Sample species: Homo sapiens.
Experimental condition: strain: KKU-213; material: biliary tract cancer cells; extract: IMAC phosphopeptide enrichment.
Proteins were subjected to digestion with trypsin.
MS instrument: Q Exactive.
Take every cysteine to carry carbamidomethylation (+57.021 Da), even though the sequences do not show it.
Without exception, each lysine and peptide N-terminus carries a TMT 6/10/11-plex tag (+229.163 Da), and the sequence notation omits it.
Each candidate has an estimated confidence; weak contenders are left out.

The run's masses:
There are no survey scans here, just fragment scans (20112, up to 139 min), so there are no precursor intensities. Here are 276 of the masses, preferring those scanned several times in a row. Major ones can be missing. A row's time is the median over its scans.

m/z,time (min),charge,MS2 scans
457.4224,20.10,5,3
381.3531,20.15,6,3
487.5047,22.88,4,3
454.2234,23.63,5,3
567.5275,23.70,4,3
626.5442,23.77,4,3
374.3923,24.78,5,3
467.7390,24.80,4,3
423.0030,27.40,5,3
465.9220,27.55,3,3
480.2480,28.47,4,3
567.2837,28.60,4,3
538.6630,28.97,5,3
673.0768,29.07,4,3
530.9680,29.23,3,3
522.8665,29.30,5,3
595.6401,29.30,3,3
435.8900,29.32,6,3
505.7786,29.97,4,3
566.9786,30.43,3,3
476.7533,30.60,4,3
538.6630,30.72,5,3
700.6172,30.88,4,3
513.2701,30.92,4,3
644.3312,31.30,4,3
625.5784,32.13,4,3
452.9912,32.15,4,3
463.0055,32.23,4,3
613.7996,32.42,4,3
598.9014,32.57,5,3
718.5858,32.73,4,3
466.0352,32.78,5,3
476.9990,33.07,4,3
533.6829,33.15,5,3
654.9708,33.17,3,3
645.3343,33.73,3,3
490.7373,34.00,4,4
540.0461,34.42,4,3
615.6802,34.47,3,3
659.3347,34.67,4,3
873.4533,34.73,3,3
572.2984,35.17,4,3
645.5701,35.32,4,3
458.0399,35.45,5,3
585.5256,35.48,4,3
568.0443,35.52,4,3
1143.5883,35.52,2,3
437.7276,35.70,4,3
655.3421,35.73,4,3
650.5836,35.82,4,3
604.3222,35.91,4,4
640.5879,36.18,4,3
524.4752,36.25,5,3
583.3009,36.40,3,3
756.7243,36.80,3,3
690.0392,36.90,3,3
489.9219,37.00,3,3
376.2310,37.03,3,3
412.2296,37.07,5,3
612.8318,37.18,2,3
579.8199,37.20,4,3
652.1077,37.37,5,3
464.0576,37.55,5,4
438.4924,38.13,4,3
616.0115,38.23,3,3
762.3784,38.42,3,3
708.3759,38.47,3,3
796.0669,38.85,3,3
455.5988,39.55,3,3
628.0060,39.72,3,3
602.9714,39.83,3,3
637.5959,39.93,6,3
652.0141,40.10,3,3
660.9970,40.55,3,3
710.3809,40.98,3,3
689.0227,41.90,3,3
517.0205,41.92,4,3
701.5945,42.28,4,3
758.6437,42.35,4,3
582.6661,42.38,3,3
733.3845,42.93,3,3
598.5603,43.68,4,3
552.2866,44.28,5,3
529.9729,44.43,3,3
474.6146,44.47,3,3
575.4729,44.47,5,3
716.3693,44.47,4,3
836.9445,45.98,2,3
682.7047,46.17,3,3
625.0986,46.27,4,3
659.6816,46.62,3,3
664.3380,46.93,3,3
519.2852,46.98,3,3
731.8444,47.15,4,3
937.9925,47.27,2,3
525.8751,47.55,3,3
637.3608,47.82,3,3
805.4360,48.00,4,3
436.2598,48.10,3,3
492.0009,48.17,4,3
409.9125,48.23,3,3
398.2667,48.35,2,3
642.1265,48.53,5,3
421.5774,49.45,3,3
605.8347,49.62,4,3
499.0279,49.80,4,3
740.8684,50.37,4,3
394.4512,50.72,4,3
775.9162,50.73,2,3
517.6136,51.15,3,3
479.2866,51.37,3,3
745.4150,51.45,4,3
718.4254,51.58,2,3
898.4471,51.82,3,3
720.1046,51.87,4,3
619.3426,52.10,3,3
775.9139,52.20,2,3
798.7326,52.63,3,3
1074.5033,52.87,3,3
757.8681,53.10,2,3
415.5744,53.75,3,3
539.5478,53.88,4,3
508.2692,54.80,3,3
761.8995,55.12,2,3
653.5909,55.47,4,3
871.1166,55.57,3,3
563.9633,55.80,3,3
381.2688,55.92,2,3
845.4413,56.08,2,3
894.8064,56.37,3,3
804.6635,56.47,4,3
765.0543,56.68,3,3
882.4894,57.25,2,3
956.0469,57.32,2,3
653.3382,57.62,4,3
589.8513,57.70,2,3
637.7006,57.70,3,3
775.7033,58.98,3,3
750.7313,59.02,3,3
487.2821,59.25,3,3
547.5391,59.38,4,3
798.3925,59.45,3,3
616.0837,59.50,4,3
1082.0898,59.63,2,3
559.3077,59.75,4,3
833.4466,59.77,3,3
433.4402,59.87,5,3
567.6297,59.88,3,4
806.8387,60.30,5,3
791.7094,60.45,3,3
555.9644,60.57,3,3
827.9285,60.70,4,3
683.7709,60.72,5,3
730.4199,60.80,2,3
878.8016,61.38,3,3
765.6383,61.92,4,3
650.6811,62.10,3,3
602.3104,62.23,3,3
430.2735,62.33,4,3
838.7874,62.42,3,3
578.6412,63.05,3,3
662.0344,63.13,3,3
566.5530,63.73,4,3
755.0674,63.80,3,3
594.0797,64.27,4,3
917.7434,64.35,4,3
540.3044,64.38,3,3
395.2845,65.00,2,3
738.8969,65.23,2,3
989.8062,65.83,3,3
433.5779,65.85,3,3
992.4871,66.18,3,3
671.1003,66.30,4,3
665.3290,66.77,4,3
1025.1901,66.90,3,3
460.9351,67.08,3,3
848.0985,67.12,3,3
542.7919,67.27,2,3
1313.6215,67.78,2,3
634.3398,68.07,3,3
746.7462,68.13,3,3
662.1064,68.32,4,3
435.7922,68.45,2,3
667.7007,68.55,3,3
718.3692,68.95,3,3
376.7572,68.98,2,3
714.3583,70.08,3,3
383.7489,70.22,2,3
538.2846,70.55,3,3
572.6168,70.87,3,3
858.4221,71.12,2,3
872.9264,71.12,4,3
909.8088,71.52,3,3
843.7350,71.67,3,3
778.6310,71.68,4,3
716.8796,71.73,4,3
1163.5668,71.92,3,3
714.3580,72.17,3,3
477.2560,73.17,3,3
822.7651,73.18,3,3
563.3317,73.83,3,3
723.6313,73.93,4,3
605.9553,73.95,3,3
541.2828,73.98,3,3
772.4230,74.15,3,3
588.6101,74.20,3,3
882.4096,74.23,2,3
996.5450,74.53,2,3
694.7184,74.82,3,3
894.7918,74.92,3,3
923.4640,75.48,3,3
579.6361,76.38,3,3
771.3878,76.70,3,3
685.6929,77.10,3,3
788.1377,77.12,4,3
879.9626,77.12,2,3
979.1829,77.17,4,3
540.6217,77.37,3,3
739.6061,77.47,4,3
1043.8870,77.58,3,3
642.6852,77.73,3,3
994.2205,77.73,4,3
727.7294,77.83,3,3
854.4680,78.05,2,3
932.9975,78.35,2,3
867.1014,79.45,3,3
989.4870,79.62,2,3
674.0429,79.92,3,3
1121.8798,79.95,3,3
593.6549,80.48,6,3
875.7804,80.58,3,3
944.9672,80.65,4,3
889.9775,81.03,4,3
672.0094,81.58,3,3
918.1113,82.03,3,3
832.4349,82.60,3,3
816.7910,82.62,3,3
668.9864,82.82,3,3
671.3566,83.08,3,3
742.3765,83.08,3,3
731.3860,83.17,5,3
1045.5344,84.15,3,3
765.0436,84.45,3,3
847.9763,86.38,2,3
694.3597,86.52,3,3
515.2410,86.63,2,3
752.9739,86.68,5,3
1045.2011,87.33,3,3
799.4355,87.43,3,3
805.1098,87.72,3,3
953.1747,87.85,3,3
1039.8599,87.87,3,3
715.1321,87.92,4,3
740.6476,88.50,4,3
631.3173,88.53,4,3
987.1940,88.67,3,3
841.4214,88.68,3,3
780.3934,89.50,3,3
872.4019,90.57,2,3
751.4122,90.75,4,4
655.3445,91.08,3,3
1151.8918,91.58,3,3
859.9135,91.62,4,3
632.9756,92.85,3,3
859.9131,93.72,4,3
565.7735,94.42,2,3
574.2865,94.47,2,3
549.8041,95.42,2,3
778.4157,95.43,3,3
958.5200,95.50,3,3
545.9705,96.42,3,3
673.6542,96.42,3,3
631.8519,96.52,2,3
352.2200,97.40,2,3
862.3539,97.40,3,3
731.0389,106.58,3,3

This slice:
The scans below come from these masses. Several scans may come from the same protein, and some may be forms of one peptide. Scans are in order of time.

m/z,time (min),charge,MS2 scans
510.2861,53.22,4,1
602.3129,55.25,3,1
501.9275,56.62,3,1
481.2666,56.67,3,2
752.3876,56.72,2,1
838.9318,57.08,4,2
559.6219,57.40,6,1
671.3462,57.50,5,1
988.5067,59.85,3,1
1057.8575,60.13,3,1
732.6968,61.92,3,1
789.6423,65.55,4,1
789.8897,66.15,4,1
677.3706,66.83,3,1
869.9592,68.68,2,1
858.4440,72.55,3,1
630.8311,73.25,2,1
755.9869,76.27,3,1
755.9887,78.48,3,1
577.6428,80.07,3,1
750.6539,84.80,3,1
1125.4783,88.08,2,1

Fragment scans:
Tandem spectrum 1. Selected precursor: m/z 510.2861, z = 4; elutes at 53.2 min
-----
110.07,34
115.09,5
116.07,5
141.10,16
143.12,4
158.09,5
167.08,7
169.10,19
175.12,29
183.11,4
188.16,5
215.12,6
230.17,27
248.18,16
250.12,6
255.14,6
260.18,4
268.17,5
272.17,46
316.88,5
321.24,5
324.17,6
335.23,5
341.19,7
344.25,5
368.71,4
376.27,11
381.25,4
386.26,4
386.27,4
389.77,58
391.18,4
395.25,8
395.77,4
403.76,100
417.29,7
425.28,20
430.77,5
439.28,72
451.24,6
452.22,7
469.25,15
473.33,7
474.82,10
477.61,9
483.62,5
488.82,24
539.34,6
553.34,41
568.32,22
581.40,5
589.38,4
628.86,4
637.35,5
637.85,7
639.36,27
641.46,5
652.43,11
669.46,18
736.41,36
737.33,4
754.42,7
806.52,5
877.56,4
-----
Matched peaks: 175.12 is y1 +R; 272.17 is y2 +P; 737.33 is y6; 386.27 is b1 +R; 669.46 is b4 +IVA; 335.23 is b4++; 806.52 is b5 +H; 403.76 is b5++; 877.56 is b6 +A; 439.28 is b6++; 488.82 is b7++ +V; 553.34 is b8++ +E; 158.09 is y1-NH3; 255.14 is y2-NH3; 341.19 is y3-H3PO4; 469.25 is y4-H3PO4; 568.32 is y5-H3PO4; 639.36 is y6-H3PO4; 736.41 is y7-H3PO4; 368.71 is y7-H3PO4++; 581.40 is b3-NH3; 652.43 is b4-NH3; 395.25 is b5-NH3++; 430.77 is b6-NH3++; 641.46 is a4; 141.10 is internal PA-CO; 169.10 is internal PA; 268.17 is internal VPA; 110.07 is imm. H; 230.17 is intact tag
Candidate sequences:
* RIVAHAVEVPAVQS[Phospho]PR	99%
From: Sororin (CDCA5, Q96FF9)

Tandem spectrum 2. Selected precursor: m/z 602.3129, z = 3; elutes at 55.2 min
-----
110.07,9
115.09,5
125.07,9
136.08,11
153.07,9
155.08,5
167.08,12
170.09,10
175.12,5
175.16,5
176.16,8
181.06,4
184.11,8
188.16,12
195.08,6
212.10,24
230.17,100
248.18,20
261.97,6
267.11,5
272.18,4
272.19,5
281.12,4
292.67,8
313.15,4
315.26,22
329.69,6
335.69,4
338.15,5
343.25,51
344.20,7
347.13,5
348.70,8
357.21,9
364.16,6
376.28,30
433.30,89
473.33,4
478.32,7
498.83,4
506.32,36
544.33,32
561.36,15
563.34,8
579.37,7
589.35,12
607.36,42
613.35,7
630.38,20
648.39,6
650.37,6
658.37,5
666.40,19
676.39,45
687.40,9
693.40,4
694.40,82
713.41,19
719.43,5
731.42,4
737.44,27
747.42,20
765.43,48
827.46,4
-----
Matched peaks: 376.28 is y1 +K; 433.30 is y2 +G; 561.36 is y3 +Q; 648.39 is y4 +S; 343.25 is b1 +L; 506.32 is b2 +Y; 607.36 is b3 +T; 694.40 is b4 +S; 765.43 is b5 +A; 544.33 is y3-NH3; 630.38 is y4-H2O; 731.42 is y5-H3PO4; 589.35 is b3-H2O; 676.39 is b4-H2O; 747.42 is b5-H2O; 315.26 is a1; 478.32 is a2; 579.37 is a3; 666.40 is a4; 737.44 is a5; 184.11 is internal PN-CO; 212.10 is internal PN; 136.08 is imm. Y; 230.17 is intact tag
Candidate sequences:
* LYTSAPNT[Phospho]SQGK	70%
* LYTSAPNTS[Phospho]QGK	30%
The doubt is over which residue is modified.
From: Deoxynucleotidyltransferase terminal-interacting protein 2 (DNTTIP2, Q5QJE6)

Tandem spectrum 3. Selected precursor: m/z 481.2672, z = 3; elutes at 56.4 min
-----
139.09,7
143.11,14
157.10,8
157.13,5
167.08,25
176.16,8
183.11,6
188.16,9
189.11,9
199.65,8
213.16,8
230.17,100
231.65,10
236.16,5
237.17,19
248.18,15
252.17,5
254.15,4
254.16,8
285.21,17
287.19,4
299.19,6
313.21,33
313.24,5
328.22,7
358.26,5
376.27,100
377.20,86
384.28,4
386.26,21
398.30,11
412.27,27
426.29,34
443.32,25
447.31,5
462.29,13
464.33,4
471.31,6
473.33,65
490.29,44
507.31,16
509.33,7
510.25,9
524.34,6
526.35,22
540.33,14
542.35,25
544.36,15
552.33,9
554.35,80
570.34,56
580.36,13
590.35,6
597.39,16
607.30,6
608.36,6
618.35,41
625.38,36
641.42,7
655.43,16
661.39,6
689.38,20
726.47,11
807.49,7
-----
Matched peaks: 376.27 is y1 +K; 473.33 is y2 +P; 237.17 is y2++; 377.20 is b1 +M[Oxidation]; 490.29 is b2 +L; 618.35 is b3 +Q; 689.38 is b4 +A; 358.26 is y1-H2O; 542.35 is y3-H3PO4; 655.43 is y4-H3PO4; 328.22 is y4-H3PO4++; 726.47 is y5-H3PO4; 426.29 is b2-CH4SO; 554.35 is b3-CH4SO; 625.38 is b4-CH4SO; 462.29 is a2; 590.35 is a3; 661.39 is a4; 230.17 is intact tag
Candidate sequences:
* M[Oxidation]LQAIS[Phospho]PK	75%
* M[Oxidation]LQALS[Phospho]PK	20%
Leucine and isoleucine cannot be told apart here.
From: Choline-phosphate cytidylyltransferase A (PCYT1A, P49585) (or a close relative)

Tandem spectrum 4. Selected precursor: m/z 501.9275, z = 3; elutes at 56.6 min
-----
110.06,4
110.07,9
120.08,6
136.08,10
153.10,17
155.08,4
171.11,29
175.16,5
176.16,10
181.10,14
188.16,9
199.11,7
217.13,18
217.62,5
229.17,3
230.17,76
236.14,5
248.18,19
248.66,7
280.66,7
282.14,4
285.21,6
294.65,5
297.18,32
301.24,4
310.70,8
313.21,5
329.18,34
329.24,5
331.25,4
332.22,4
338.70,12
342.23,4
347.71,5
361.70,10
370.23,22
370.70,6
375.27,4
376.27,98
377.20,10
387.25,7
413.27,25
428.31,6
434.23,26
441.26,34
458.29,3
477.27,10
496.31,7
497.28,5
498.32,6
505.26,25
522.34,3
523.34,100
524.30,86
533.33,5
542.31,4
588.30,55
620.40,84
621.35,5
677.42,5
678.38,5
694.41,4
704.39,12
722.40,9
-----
Matched peaks: 376.27 is y1 +K; 523.34 is y2 +F; 620.40 is y3 +P; 310.70 is y3++; 377.20 is b1 +M[Oxidation]; 434.23 is b2 +G; 505.26 is b3 +A; 370.23 is b2-CH4SO; 441.26 is b3-CH4SO; 588.30 is b4-H3PO4; 477.27 is a3; 120.08 is imm. F; 230.17 is intact tag
Candidate sequences:
* M[Oxidation]GAT[Phospho]PTPFK	98%
From: Tight junction protein 2 (TJP2, Q9UDY2)

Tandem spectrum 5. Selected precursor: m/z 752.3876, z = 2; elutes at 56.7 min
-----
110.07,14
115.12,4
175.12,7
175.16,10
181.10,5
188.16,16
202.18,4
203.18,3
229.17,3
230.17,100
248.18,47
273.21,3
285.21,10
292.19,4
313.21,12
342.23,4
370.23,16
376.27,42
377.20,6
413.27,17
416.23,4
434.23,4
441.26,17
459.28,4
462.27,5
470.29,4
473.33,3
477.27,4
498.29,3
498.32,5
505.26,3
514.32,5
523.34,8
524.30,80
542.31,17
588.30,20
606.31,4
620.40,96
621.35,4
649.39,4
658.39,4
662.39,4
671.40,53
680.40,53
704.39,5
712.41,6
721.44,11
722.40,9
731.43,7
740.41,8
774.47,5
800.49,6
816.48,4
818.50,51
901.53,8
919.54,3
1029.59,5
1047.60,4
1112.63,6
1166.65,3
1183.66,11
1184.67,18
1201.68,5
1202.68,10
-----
The same neutral mass as scan 4, in a different charge state and at about the same time. Shared peaks include that scan's b1, b2, b3, y1, y2 and y3.
Matched peaks: 376.27 is y1 +K; 523.34 is y2 +F; 620.40 is y3 +P; 721.44 is y4 +T; 818.50 is y5 +P; 377.20 is b1 +M[Oxidation]; 434.23 is b2 +G; 505.26 is b3 +A; 800.49 is y5-H2O; 901.53 is y6-H3PO4; 1029.59 is y8-H3PO4; 370.23 is b2-CH4SO; 441.26 is b3-CH4SO; 588.30 is b4-H3PO4; 477.27 is a3; 230.17 is intact tag
Candidate sequences:
* M[Oxidation]GAT[Phospho]PTPFK	99%
From: Tight junction protein 2 (TJP2, Q9UDY2)

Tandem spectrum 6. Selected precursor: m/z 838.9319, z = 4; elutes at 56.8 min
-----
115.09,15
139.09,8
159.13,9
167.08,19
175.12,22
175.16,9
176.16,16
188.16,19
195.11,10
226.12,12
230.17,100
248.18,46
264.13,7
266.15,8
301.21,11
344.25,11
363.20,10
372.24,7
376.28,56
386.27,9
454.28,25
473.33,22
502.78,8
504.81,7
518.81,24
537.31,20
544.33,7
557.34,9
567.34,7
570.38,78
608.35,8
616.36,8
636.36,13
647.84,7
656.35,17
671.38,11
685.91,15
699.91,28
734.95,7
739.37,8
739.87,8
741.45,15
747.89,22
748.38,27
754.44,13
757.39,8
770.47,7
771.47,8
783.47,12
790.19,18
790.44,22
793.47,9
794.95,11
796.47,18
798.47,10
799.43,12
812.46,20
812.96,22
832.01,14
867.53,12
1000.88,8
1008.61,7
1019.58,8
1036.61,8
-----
Matched peaks: 376.28 is y1 +K; 473.33 is y2 +P; 570.38 is y3 +P; 796.47 is y5 +PE; 734.95 is y9++; 783.47 is y10++ +P; 832.01 is y11++ +P; 386.27 is b1 +R; 799.43 is b6-H3PO4; 656.35 is b10-H3PO4++; 266.15 is internal PPA; 363.20 is internal PPPA; 770.47 is internal PPAFK; 867.53 is internal PPPAFK; 230.17 is intact tag
Candidate sequences:
* RAASS[Phospho]DQLRDNS[Phospho]PPPAFKPEPPK	55%
* RAAS[Phospho]SDQLRDNS[Phospho]PPPAFKPEPPK	35%
The doubt is over which residue is modified.
From: Tight junction protein 2 (TJP2, Q9UDY2)

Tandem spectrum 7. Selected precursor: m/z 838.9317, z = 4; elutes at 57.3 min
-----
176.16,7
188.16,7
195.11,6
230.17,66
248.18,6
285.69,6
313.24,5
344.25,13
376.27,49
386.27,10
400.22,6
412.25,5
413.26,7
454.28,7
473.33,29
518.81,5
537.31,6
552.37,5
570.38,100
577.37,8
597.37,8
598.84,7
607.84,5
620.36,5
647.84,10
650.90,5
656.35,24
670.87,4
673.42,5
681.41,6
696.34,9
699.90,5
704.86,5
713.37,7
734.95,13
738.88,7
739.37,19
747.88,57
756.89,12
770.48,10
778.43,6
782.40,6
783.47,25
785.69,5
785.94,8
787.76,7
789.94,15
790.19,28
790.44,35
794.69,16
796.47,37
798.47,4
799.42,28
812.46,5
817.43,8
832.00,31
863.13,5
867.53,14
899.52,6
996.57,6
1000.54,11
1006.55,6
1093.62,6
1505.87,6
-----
Matched peaks: 376.27 is y1 +K; 473.33 is y2 +P; 570.38 is y3 +P; 285.69 is y3++; 796.47 is y5 +PE; 577.37 is y6++ +K; 650.90 is y7++ +F; 734.95 is y9++ +PA; 783.47 is y10++ +P; 832.00 is y11++ +P; 386.27 is b1 +R; 552.37 is y3-H2O; 681.41 is y4-H2O; 597.37 is b4-H3PO4; 799.42 is b6-H3PO4; 400.22 is b6-H3PO4++; 598.84 is b9-H3PO4++; 656.35 is b10-H3PO4++; 713.37 is b11-H3PO4++; 195.11 is internal PP; 673.42 is internal PAFK; 770.48 is internal PPAFK; 867.53 is internal PPPAFK; 899.52 is internal PAFKPE; 230.17 is intact tag
Candidate sequences:
* RAAS[Phospho]SDQLRDNS[Phospho]PPPAFKPEPPK	50%
* RAASS[Phospho]DQLRDNS[Phospho]PPPAFKPEPPK	45%
The doubt is over which residue is modified.
From: Tight junction protein 2 (TJP2, Q9UDY2)

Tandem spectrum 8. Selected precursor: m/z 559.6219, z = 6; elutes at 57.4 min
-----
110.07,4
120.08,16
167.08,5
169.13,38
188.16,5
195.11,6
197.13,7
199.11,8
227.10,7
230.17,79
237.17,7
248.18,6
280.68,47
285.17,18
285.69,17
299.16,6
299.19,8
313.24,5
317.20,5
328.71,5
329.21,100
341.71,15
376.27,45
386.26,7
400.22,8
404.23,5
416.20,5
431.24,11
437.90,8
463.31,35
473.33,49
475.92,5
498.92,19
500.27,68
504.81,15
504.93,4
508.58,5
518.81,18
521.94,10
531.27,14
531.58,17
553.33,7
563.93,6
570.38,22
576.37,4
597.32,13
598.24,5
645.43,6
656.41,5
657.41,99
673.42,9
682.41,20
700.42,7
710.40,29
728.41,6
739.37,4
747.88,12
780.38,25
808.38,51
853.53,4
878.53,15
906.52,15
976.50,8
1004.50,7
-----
Matched peaks: 376.27 is y1 +K; 473.33 is y2 +P; 237.17 is y2++; 570.38 is y3 +P; 285.69 is y3++; 508.58 is b11+++; 299.19 is b4-H3PO4++; 400.22 is b6-H3PO4++; 120.08 is imm. F; 230.17 is intact tag
Candidate sequences:
* RAAS[Phospho]SDQLRDNS[Phospho]PPPAFKPEPPK	70%
* RAASS[Phospho]DQLRDNS[Phospho]PPPAFKPEPPK	15%
* none of these	15%
The doubt is over which residue is modified.
From: Tight junction protein 2 (TJP2, Q9UDY2)

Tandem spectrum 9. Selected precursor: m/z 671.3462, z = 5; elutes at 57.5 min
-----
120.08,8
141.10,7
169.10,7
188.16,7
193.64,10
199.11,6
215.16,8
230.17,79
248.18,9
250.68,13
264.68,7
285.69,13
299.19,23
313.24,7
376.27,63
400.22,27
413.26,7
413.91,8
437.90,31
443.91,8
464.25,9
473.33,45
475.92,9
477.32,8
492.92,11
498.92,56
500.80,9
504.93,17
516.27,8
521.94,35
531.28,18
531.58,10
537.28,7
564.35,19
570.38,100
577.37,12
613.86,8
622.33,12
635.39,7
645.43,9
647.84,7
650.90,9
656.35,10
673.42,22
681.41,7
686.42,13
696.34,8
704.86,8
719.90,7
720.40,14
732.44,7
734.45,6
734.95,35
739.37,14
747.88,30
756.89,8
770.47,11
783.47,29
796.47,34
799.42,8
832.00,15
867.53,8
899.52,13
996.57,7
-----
Matched peaks: 376.27 is y1 +K; 473.33 is y2 +P; 570.38 is y3 +P; 285.69 is y3++; 796.47 is y5 +PE; 577.37 is y6++ +K; 650.90 is y7++ +F; 686.42 is y8++ +A; 734.95 is y9++ +P; 783.47 is y10++ +P; 832.00 is y11++ +P; 193.64 is b1++ +R; 264.68 is b3++ +AA; 681.41 is y4-H2O; 299.19 is b4-H3PO4++; 799.42 is b6-H3PO4; 400.22 is b6-H3PO4++; 464.25 is b7-H3PO4++; 656.35 is b10-H3PO4++; 141.10 is internal PA-CO; 169.10 is internal PA; 673.42 is internal PAFK; 770.47 is internal PPAFK; 867.53 is internal PPPAFK; 899.52 is internal PAFKPE; 120.08 is imm. F; 230.17 is intact tag
Candidate sequences:
* RAAS[Phospho]SDQLRDNS[Phospho]PPPAFKPEPPK	85%
* RAASS[Phospho]DQLRDNS[Phospho]PPPAFKPEPPK	10%
The doubt is over which residue is modified.
From: Tight junction protein 2 (TJP2, Q9UDY2)

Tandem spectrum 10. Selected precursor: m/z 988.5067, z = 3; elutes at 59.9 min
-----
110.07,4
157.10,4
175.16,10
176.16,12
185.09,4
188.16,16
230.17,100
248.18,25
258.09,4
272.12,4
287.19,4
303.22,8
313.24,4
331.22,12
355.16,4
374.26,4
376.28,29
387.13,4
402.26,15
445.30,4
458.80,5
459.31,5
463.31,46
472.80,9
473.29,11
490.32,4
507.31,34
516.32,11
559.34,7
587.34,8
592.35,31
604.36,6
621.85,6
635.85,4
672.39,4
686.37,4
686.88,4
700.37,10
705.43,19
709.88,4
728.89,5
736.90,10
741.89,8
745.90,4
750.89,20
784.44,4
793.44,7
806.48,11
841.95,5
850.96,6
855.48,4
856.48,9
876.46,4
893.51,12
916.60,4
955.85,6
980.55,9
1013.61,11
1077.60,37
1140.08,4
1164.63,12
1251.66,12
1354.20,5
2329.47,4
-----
Matched peaks: 376.28 is y1 +K; 463.31 is y2 +S; 592.35 is y3 +E; 705.43 is y4 +L; 806.48 is y5 +T; 893.51 is y6 +S; 980.55 is y7 +S; 1077.60 is y8 +P; 1164.63 is y9 +S; 1251.66 is y10 +S; 331.22 is b1 +T; 402.26 is b2 +A; 473.29 is b3 +A; 587.34 is b4 +N; 472.80 is b5++ +K; 1013.61 is b6-H3PO4; 507.31 is b6-H3PO4++; 635.85 is b8-H3PO4++; 700.37 is b9-H3PO4++; 750.89 is b10-H3PO4++; 850.96 is b12-H3PO4++; 303.22 is a1; 374.26 is a2; 445.30 is a3; 559.34 is a4; 157.10 is internal SP-CO; 185.09 is internal SP; 258.09 is internal PC; 272.12 is internal SSP; 387.13 is internal PCE; 230.17 is intact tag
Candidate sequences:
* TAANKS[Phospho]PCETISSPSSTLESK picked at isotope +1	99%
From: Protein TANC1 (TANC1, Q9C0D5)

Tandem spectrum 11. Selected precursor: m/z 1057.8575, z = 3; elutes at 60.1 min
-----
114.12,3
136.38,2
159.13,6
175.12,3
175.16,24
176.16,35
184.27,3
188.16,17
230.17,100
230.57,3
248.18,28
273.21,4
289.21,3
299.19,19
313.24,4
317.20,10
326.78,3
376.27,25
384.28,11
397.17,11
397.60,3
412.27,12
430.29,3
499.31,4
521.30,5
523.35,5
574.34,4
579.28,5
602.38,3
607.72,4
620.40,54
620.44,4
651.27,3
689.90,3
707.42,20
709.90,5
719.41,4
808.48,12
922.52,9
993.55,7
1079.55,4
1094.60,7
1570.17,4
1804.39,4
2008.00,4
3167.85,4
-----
Matched peaks: 376.27 is y1 +K; 523.35 is y2 +F; 620.40 is y3 +P; 707.42 is y4 +S; 808.48 is y5 +T; 922.52 is y6 +N; 993.55 is y7 +A; 1094.60 is y8 +T; 397.17 is b1 +S[Phospho]; 602.38 is y3-H2O; 412.27 is b2-H3PO4; 499.31 is b3-H3PO4; 579.28 is b3-H2O; 709.90 is b10-H3PO4++; 574.34 is internal SEK; 230.17 is intact tag
Candidate sequences:
* S[Phospho]ISGTSTSEKPNSM[Oxidation]DTANTSPFK picked at isotope +1	25%
* SISGTS[Phospho]TSEKPNSM[Oxidation]DTANTSPFK picked at isotope +1	20%
* SISGT[Phospho]STSEKPNSM[Oxidation]DTANTSPFK picked at isotope +1	15%
* SISGTSTS[Phospho]EKPNSM[Oxidation]DTANTSPFK picked at isotope +1	15%
* none of these	25%
The doubt is over which residue is modified.
From: Isoform 2 of Ras GTPase-activating protein nGAP (RASAL2, Q9UJF2-2) (or a close relative), if the peptide is right

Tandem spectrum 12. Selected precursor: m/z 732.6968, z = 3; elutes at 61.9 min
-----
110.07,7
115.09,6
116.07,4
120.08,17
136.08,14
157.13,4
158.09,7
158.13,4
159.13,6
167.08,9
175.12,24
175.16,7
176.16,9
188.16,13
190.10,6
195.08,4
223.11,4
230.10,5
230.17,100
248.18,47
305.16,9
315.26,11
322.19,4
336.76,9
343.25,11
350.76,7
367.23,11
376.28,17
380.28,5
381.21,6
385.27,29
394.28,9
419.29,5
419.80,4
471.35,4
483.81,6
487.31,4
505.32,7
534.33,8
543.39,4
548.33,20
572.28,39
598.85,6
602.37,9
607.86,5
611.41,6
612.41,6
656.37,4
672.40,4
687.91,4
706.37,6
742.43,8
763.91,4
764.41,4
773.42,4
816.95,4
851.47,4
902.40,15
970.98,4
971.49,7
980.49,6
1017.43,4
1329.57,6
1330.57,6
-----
Matched peaks: 175.12 is y1 +R; 322.19 is y2 +F; 572.28 is y4 +SY; 902.40 is y7 +NTD; 1017.43 is y8 +D; 1329.57 is y11 +PSQ; 343.25 is b1 +L; 350.76 is b2++ +K; 158.09 is y1-NH3; 305.16 is y2-NH3; 385.27 is b3-H3PO4++; 598.85 is b7-H3PO4++; 763.91 is b10-H3PO4++; 315.26 is a1; 120.08 is imm. F; 136.08 is imm. Y; 230.17 is intact tag; 764.41 is b10-H3PO4++ isotope; 1330.57 is y11 isotope
Candidate sequences:
* LKS[Phospho]PSQDNTDSYFR	98%
From: Isoform 2 of Ras GTPase-activating protein nGAP (RASAL2, Q9UJF2-2) (or a close relative)

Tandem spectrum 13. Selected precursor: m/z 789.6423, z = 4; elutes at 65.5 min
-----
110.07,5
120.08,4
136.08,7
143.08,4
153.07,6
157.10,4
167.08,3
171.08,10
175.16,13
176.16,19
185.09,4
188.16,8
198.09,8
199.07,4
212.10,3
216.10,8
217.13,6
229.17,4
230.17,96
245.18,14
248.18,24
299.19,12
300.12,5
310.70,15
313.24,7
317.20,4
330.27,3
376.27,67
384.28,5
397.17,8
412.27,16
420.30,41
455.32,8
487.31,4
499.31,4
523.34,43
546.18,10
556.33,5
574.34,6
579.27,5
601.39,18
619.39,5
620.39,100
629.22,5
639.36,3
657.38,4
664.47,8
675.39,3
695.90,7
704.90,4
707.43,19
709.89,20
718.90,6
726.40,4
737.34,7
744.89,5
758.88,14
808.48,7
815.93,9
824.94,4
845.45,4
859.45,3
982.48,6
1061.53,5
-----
Matched peaks: 376.27 is y1 +K; 523.34 is y2 +F; 620.39 is y3 +P; 310.70 is y3++; 707.43 is y4 +S; 808.48 is y5 +T; 317.20 is b1 +S; 574.34 is b4 +ISG; 675.39 is b5 +T; 758.88 is b10++; 412.27 is b2-H2O; 499.31 is b3-H2O; 556.33 is b4-H2O; 657.38 is b5-H2O; 845.45 is b7-H3PO4; 1061.53 is b9-H3PO4; 709.89 is b10-H3PO4++; 815.93 is b12-H3PO4++; 859.45 is b13-H3PO4++; 982.48 is b15-H3PO4++; 157.10 is internal SP-CO; 167.08 is internal SP-H2O; 185.09 is internal SP; 198.09 is internal NT-H2O; 216.10 is internal NT; 300.12 is internal PN[Deamidated]S; 455.32 is internal KP; 487.31 is internal EK; 546.18 is internal PN[Deamidated]SMD; 120.08 is imm. F; 230.17 is intact tag
Candidate sequences:
* SISGTST[Phospho]SEKPN[Deamidated]SMDTANTSPFK	60%
* S[Phospho]ISGTSTSEKPNSMDTANTSPFK picked at isotope +1	20%
* none of these	20%
From: Isoform 2 of Ras GTPase-activating protein nGAP (RASAL2, Q9UJF2-2) (or a close relative)

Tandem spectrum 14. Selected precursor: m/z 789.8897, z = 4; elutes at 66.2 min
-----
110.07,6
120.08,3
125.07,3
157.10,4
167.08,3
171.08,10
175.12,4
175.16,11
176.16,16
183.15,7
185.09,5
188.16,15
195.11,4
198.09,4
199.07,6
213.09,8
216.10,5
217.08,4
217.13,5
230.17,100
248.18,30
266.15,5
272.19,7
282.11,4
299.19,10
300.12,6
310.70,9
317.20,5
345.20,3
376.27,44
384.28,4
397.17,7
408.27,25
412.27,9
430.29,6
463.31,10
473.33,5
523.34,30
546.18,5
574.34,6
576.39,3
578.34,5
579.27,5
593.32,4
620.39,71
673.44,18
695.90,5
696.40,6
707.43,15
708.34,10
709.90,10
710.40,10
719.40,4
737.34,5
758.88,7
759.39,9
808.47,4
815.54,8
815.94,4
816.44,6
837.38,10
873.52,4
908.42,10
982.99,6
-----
Matched peaks: 376.27 is y1 +K; 523.34 is y2 +F; 620.39 is y3 +P; 310.70 is y3++; 707.43 is y4 +S; 808.47 is y5 +T; 317.20 is b1 +S; 430.29 is b2 +I; 574.34 is b4 +SG; 758.88 is b10++; 412.27 is b2-H2O; 709.90 is b10-H3PO4++; 815.94 is b12-H3PO4++; 282.11 is internal PN[Deamidated]S-H2O; 300.12 is internal PN[Deamidated]S; 546.18 is internal PN[Deamidated]SMD; 120.08 is imm. F; 230.17 is intact tag; 710.40 is b10-H3PO4++ isotope; 759.39 is b10++ isotope; 816.44 is b12-H3PO4++ isotope
Candidate sequences:
* SISGTS[Phospho]TSEKPN[Deamidated]SMDTANTSPFK picked at isotope +1	35%
* SISGTS[Phospho]TSEKPNSMDTANTSPFK picked at isotope +2	10%
* SISGT[Phospho]STSEKPNSMDTANTSPFK picked at isotope +2	10%
* SIS[Phospho]GTSTSEKPNSMDTANTSPFK picked at isotope +2	10%
* none of these	35%
From: Isoform 2 of Ras GTPase-activating protein nGAP (RASAL2, Q9UJF2-2) (or a close relative), if the peptide is right

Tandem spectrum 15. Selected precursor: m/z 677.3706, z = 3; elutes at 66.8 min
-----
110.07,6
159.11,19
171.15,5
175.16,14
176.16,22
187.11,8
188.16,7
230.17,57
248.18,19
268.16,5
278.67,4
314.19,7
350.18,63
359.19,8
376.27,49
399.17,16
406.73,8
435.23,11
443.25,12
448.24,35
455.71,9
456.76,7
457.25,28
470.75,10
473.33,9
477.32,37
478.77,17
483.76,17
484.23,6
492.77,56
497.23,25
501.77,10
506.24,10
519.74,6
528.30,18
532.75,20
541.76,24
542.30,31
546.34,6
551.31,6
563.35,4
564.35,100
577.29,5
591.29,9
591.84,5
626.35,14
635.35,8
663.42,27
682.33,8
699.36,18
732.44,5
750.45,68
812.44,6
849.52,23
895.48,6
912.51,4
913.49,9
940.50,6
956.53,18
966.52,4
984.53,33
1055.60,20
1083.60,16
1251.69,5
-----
Matched peaks: 376.27 is y1 +K; 477.32 is y2 +T; 564.35 is y3 +S; 663.42 is y4 +V; 750.45 is y5 +S; 849.52 is y6 +V; 399.17 is b4++; 455.71 is b5++ +L; 506.24 is b6++ +T; 541.76 is b7++ +A; 591.29 is b8++ +V; 546.34 is y3-H2O; 732.44 is y5-H2O; 699.36 is b4-H3PO4; 350.18 is b4-H3PO4++; 812.44 is b5-H3PO4; 406.73 is b5-H3PO4++; 913.49 is b6-H3PO4; 457.25 is b6-H3PO4++; 497.23 is b6-H2O++; 984.53 is b7-H3PO4; 492.77 is b7-H3PO4++; 532.75 is b7-H2O++; 1083.60 is b8-H3PO4; 542.30 is b8-H3PO4++; 591.84 is b9-H3PO4++; 635.35 is b10-H3PO4++; 159.11 is internal VS-CO; 187.11 is internal VS; 230.17 is intact tag
Candidate sequences:
* S[Phospho]REDLTAVVSVSTK	99%
From: Tight junction protein 2 (TJP2, Q9UDY2)

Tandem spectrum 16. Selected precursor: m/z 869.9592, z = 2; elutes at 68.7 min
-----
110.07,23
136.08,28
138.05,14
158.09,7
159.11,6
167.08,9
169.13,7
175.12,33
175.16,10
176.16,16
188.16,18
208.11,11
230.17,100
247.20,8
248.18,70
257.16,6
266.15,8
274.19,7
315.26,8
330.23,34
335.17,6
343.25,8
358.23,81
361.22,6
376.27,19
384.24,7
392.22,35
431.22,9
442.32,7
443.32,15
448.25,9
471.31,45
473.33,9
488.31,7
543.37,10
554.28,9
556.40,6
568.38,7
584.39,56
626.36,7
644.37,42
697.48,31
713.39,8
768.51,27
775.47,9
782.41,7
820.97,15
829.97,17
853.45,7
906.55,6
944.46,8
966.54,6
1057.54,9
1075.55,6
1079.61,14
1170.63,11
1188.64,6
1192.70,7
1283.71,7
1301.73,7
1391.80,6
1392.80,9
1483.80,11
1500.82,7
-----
Matched peaks: 175.12 is y1 +R; 274.19 is y2 +V; 361.22 is y3 +S; 448.25 is y4 +S; 644.37 is y6 +PV; 358.23 is b1 +Q; 471.31 is b2 +I; 584.39 is b3 +L; 697.48 is b4 +I; 768.51 is b5 +A; 158.09 is y1-NH3; 257.16 is y2-NH3; 431.22 is y4-NH3; 626.36 is y6-H2O; 713.39 is y7-H3PO4; 944.46 is y9-H3PO4; 1057.54 is y10-H3PO4; 1170.63 is y11-H3PO4; 1283.71 is y12-H3PO4; 330.23 is a1; 443.32 is a2; 556.40 is a3; 820.97 is p-H3PO4++; 230.17 is intact tag
Candidate sequences:
* QILIACS[Phospho]PVSSVR	99%
From: Deoxynucleotidyltransferase terminal-interacting protein 2 (DNTTIP2, Q5QJE6)

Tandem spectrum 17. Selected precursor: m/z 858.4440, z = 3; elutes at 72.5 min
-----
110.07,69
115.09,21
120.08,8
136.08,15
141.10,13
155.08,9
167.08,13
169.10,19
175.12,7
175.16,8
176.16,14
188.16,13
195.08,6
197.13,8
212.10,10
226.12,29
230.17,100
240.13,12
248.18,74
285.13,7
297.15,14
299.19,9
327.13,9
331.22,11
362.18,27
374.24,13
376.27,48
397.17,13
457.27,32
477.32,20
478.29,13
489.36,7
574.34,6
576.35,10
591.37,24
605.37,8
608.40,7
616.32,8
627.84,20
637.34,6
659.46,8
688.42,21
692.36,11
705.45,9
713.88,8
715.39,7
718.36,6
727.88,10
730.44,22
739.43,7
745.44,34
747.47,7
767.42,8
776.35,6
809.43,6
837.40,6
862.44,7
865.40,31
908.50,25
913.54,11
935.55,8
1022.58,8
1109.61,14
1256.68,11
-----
Matched peaks: 376.27 is y1 +K; 477.32 is y2 +T; 688.42 is y4 +PN; 745.44 is y5 +G; 908.50 is y6 +Y; 865.40 is y13++; 331.22 is b1 +T; 478.29 is b2 +F; 591.37 is b3 +L; 747.47 is b4 +R; 374.24 is b4++; 574.34 is y3-NH3; 730.44 is b4-NH3; 913.54 is b6-H3PO4; 457.27 is b6-H3PO4++; 627.84 is b9-H3PO4++; 692.36 is b10-H3PO4++; 727.88 is b11-H3PO4++; 120.08 is imm. F; 136.08 is imm. Y; 230.17 is intact tag
Candidate sequences:
* TFLRPS[Phospho]PEDEAIYGPNTK	99%
From: Tight junction protein 2 (TJP2, Q9UDY2)

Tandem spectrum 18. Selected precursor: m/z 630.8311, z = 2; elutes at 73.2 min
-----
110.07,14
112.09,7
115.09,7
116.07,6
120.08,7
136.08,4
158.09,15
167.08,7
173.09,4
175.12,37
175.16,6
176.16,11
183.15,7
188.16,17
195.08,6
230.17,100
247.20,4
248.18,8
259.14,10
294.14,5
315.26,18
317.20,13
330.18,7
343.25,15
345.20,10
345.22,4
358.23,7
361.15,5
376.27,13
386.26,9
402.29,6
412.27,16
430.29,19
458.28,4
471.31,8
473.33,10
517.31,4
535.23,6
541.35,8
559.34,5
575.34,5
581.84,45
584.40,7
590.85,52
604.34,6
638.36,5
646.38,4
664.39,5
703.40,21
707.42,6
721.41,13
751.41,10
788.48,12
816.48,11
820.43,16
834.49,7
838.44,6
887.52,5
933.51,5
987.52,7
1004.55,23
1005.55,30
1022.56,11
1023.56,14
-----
Matched peaks: 175.12 is y1 +R; 517.31 is y5; 604.34 is y6 +S; 751.41 is y7 +F; 343.25 is b1 +I; 158.09 is y1-NH3; 259.14 is y2-NH3; 330.18 is y3-NH3; 820.43 is y8-H3PO4; 412.27 is b2-H3PO4; 559.34 is b3-H3PO4; 646.38 is b4-H3PO4; 703.40 is b5-H3PO4; 816.48 is b6-H3PO4; 887.52 is b7-H3PO4; 315.26 is a1; 581.84 is p-H3PO4++; 112.09 is imm. R-NH3; 120.08 is imm. F; 230.17 is intact tag
Candidate sequences:
* IS[Phospho]FSGIATR	98%
From: Deoxynucleotidyltransferase terminal-interacting protein 2 (DNTTIP2, Q5QJE6)

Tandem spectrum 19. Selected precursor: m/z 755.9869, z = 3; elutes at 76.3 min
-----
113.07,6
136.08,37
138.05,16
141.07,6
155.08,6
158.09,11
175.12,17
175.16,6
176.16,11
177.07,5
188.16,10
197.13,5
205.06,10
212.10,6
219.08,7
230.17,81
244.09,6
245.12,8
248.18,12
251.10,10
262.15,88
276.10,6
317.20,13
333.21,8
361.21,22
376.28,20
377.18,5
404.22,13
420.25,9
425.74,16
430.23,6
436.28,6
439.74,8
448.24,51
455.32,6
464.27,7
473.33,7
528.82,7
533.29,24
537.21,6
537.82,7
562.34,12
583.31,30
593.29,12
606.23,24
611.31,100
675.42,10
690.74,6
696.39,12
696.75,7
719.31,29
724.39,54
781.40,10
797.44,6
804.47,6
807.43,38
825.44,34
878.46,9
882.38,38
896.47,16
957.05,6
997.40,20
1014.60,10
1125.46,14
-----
Matched peaks: 175.12 is y1 +R; 262.15 is y2 +S; 377.18 is y3 +D; 537.21 is y4 +C; 361.21 is b1 +M; 448.24 is b2 +S; 611.31 is b3 +Y; 724.39 is b4 +L; 825.44 is b5 +T; 896.47 is b6 +A; 158.09 is y1-NH3; 245.12 is y2-NH3; 606.23 is y5-H3PO4; 719.31 is y6-H3PO4; 882.38 is y7-H3PO4; 997.40 is y8-H3PO4; 1125.46 is y10-H3PO4; 430.23 is b2-H2O; 593.29 is b3-H2O; 807.43 is b5-H2O; 878.46 is b6-H2O; 333.21 is a1; 420.25 is a2; 583.31 is a3; 696.39 is a4; 797.44 is a5; 177.07 is internal M[Oxidation]G-CO; 205.06 is internal M[Oxidation]G; 219.08 is internal AM[Oxidation]; 244.09 is internal GAD; 251.10 is internal SY; 276.10 is internal AM[Oxidation]G; 136.08 is imm. Y; 230.17 is intact tag
Candidate sequences:
* MSYLTAM[Oxidation]GADYLS[Phospho]CDSR	99%
From: Tight junction protein 2 (TJP2, Q9UDY2)

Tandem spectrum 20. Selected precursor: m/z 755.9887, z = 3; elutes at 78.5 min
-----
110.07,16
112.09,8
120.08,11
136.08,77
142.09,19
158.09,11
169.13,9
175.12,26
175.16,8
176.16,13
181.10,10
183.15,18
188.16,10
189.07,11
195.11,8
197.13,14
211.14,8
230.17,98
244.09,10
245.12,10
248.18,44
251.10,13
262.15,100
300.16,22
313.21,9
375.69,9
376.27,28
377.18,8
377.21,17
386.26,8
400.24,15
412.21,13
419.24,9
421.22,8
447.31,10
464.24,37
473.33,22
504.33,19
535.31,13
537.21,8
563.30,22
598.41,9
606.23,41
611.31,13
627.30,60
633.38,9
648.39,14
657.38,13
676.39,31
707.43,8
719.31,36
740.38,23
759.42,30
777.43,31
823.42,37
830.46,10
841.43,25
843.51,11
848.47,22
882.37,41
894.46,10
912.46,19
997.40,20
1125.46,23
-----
Same precursor as scan 19, but 2 min later. A modification may sit on another residue here, which would move the fragments between the two sites. The peaks in common include that scan's y1, y2, y3 and y4.
Matched peaks: 175.12 is y1 +R; 262.15 is y2 +S; 377.18 is y3 +D; 537.21 is y4 +C; 377.21 is b1 +M[Oxidation]; 464.24 is b2 +S; 627.30 is b3 +Y; 740.38 is b4 +L; 841.43 is b5 +T; 912.46 is b6 +A; 158.09 is y1-NH3; 245.12 is y2-NH3; 606.23 is y5-H3PO4; 719.31 is y6-H3PO4; 882.37 is y7-H3PO4; 997.40 is y8-H3PO4; 1125.46 is y10-H3PO4; 400.24 is b2-CH4SO; 563.30 is b3-CH4SO; 676.39 is b4-CH4SO; 777.43 is b5-CH4SO; 823.42 is b5-H2O; 848.47 is b6-CH4SO; 894.46 is b6-H2O; 189.07 is internal MG; 244.09 is internal GAD; 251.10 is internal SY; 112.09 is imm. R-NH3; 136.08 is imm. Y; 230.17 is intact tag
Candidate sequences:
* M[Oxidation]SYLTAMGADYLS[Phospho]CDSR	99%
From: Tight junction protein 2 (TJP2, Q9UDY2)

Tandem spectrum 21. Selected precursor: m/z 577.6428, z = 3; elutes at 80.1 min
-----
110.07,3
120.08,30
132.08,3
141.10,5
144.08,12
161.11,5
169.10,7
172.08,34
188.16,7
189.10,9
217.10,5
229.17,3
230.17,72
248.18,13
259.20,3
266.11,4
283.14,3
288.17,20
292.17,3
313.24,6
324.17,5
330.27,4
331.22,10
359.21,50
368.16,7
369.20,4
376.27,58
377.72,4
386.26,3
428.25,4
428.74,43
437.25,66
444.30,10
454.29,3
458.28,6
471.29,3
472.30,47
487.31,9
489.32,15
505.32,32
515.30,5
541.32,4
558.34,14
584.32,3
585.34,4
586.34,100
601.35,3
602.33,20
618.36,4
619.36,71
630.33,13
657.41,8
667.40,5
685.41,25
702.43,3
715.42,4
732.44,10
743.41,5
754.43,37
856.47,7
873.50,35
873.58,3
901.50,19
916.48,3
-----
Matched peaks: 376.27 is y1 +K; 505.32 is y2 +E; 619.36 is y3 +N; 732.44 is y4 +I; 359.21 is b1 +E; 472.30 is b2 +L; 586.34 is b3 +N; 685.41 is b4 +V; 487.31 is y2-H2O; 601.35 is y3-H2O; 602.33 is y3-NH3; 715.42 is y4-NH3; 454.29 is b2-H2O; 667.40 is b4-H2O; 754.43 is b5-H3PO4; 901.50 is b6-H3PO4; 331.22 is a1; 444.30 is a2; 558.34 is a3; 657.41 is a4; 120.08 is imm. F; 230.17 is intact tag
Candidate sequences:
* ELNVS[Phospho]FINEK	99%
From: Choline-phosphate cytidylyltransferase A (PCYT1A, P49585) (or a close relative)

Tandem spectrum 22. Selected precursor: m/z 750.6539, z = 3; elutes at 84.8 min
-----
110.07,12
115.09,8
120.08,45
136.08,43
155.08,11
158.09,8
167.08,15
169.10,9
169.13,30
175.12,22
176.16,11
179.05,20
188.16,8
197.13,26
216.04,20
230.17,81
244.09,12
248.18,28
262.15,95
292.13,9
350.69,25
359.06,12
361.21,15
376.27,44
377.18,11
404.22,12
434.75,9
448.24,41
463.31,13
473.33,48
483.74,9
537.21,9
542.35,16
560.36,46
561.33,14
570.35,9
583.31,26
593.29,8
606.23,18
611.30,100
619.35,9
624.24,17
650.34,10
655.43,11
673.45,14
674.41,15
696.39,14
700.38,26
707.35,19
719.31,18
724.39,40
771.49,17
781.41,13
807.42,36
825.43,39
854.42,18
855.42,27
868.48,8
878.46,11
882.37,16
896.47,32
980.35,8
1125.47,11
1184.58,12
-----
Against scan 19, the neutral mass is about 16.00 Da lighter. Shared peaks include scan 19's b3, b4, b5, b6, y1, y2, y3 and y4.
Matched peaks: 175.12 is y1 +R; 262.15 is y2 +S; 377.18 is y3 +D; 537.21 is y4 +C; 980.35 is y7 +YLS[Phospho]; 361.21 is b1 +M; 448.24 is b2 +S; 611.30 is b3 +Y; 724.39 is b4 +L; 825.43 is b5 +T; 896.47 is b6 +A; 158.09 is y1-NH3; 606.23 is y5-H3PO4; 719.31 is y6-H3PO4; 882.37 is y7-H3PO4; 1125.47 is y10-H3PO4; 593.29 is b3-H2O; 807.42 is b5-H2O; 878.46 is b6-H2O; 583.31 is a3; 696.39 is a4; 868.48 is a6; 244.09 is internal GAD; 136.08 is imm. Y; 230.17 is intact tag
Candidate sequences:
* MSYLTAMGADYLS[Phospho]CDSR	99%
From: Tight junction protein 2 (TJP2, Q9UDY2)

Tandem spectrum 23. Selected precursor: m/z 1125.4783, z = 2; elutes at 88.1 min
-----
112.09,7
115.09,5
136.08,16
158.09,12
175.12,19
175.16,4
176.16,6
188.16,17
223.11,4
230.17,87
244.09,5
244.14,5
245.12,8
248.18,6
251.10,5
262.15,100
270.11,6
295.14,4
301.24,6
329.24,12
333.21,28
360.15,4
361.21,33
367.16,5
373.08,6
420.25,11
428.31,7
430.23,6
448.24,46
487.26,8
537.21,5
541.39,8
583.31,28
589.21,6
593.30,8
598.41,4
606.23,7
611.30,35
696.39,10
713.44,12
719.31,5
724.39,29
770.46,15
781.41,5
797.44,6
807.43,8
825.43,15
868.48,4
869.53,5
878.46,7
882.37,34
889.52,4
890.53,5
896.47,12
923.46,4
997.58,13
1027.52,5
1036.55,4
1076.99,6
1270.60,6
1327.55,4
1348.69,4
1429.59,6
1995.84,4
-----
The same neutral mass as scan 22, in a different charge state, but 3 min later. The peaks in common include scan 22's b2, b3, b4, b5, b6, y1, y2 and y4.
Matched peaks: 175.12 is y1 +R; 262.15 is y2 +S; 537.21 is y4 +CD; 361.21 is b1 +M; 448.24 is b2 +S; 611.30 is b3 +Y; 724.39 is b4 +L; 825.43 is b5 +T; 896.47 is b6 +A; 1027.52 is b7 +M; 1270.60 is b10 +GAD; 158.09 is y1-NH3; 244.14 is y2-H2O; 245.12 is y2-NH3; 360.15 is y3-NH3; 606.23 is y5-H3PO4; 719.31 is y6-H3PO4; 882.37 is y7-H3PO4; 1327.55 is y12-H3PO4; 430.23 is b2-H2O; 593.30 is b3-H2O; 807.43 is b5-H2O; 878.46 is b6-H2O; 333.21 is a1; 420.25 is a2; 583.31 is a3; 696.39 is a4; 797.44 is a5; 868.48 is a6; 223.11 is internal SY-CO; 244.09 is internal GAD; 251.10 is internal SY; 112.09 is imm. R-NH3; 136.08 is imm. Y; 230.17 is intact tag
Candidate sequences:
* MSYLTAMGADYLS[Phospho]CDSR	99%
From: Tight junction protein 2 (TJP2, Q9UDY2)

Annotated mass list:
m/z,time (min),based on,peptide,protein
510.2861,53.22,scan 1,RIVAHAVEVPAVQS[Phospho]PR,CDCA5
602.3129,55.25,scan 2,LYTSAPNT[Phospho]SQGK (site uncertain),DNTTIP2
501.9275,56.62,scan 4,M[Oxidation]GAT[Phospho]PTPFK,TJP2
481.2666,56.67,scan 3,M[Oxidation]LQAIS[Phospho]PK (I or L uncertain),PCYT1A (or a close relative)
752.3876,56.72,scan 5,M[Oxidation]GAT[Phospho]PTPFK,TJP2
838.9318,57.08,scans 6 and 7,RAASS[Phospho]DQLRDNS[Phospho]PPPAFKPEPPK (site uncertain),TJP2
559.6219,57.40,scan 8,RAAS[Phospho]SDQLRDNS[Phospho]PPPAFKPEPPK (site uncertain),TJP2
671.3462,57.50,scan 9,RAAS[Phospho]SDQLRDNS[Phospho]PPPAFKPEPPK (site uncertain),TJP2
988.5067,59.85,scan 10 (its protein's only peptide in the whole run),TAANKS[Phospho]PCETISSPSSTLESK picked at isotope +1,TANC1 (rests on one peptide)
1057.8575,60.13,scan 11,S[Phospho]ISGTSTSEKPNSM[Oxidation]DTANTSPFK picked at isotope +1 (only a guess),"RASAL2 (or a close relative), if the peptide is right"
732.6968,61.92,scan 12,LKS[Phospho]PSQDNTDSYFR,RASAL2 (or a close relative)
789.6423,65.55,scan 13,SISGTST[Phospho]SEKPN[Deamidated]SMDTANTSPFK (modification uncertain),RASAL2 (or a close relative)
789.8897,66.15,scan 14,SISGTS[Phospho]TSEKPN[Deamidated]SMDTANTSPFK picked at isotope +1 (only a guess),"RASAL2 (or a close relative), if the peptide is right"
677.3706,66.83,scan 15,S[Phospho]REDLTAVVSVSTK,TJP2
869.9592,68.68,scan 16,QILIACS[Phospho]PVSSVR,DNTTIP2
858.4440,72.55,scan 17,TFLRPS[Phospho]PEDEAIYGPNTK,TJP2
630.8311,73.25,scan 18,IS[Phospho]FSGIATR,DNTTIP2
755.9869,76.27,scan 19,MSYLTAM[Oxidation]GADYLS[Phospho]CDSR,TJP2
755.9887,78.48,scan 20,M[Oxidation]SYLTAMGADYLS[Phospho]CDSR,TJP2
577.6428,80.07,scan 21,ELNVS[Phospho]FINEK,PCYT1A (or a close relative)
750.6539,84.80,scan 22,MSYLTAMGADYLS[Phospho]CDSR,TJP2
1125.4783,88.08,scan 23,MSYLTAMGADYLS[Phospho]CDSR,TJP2

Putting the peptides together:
- Scans 2, 16 and 18: 3 peptides of Deoxynucleotidyltransferase terminal-interacting protein 2 (DNTTIP2, Q5QJE6). These scans cover residues 111-123, 193-201 and 426-437 of its 756 residues.
- Scans 3 and 21: 2 peptides of Choline-phosphate cytidylyltransferase A (PCYT1A, P49585). These scans cover residues 229-238 and 310-317 of its 367 residues. Each could also come from a close relative.
- Scans 4, 5, 6, 7, 8, 9, 15, 17, 19, 20, 22 and 23: 5 peptides of Tight junction protein 2 (TJP2, Q9UDY2). These scans cover residues 452-460, 494-511, 702-715, 901-917 and 975-997 of its 1190 residues.
- Scans 12 and 13: 2 peptides of Isoform 2 of Ras GTPase-activating protein nGAP (RASAL2, Q9UJF2-2). These scans cover residues 164-186 and 802-815 of its 1280 residues. Each could also come from a close relative. Scans 11 and 14 may belong here too.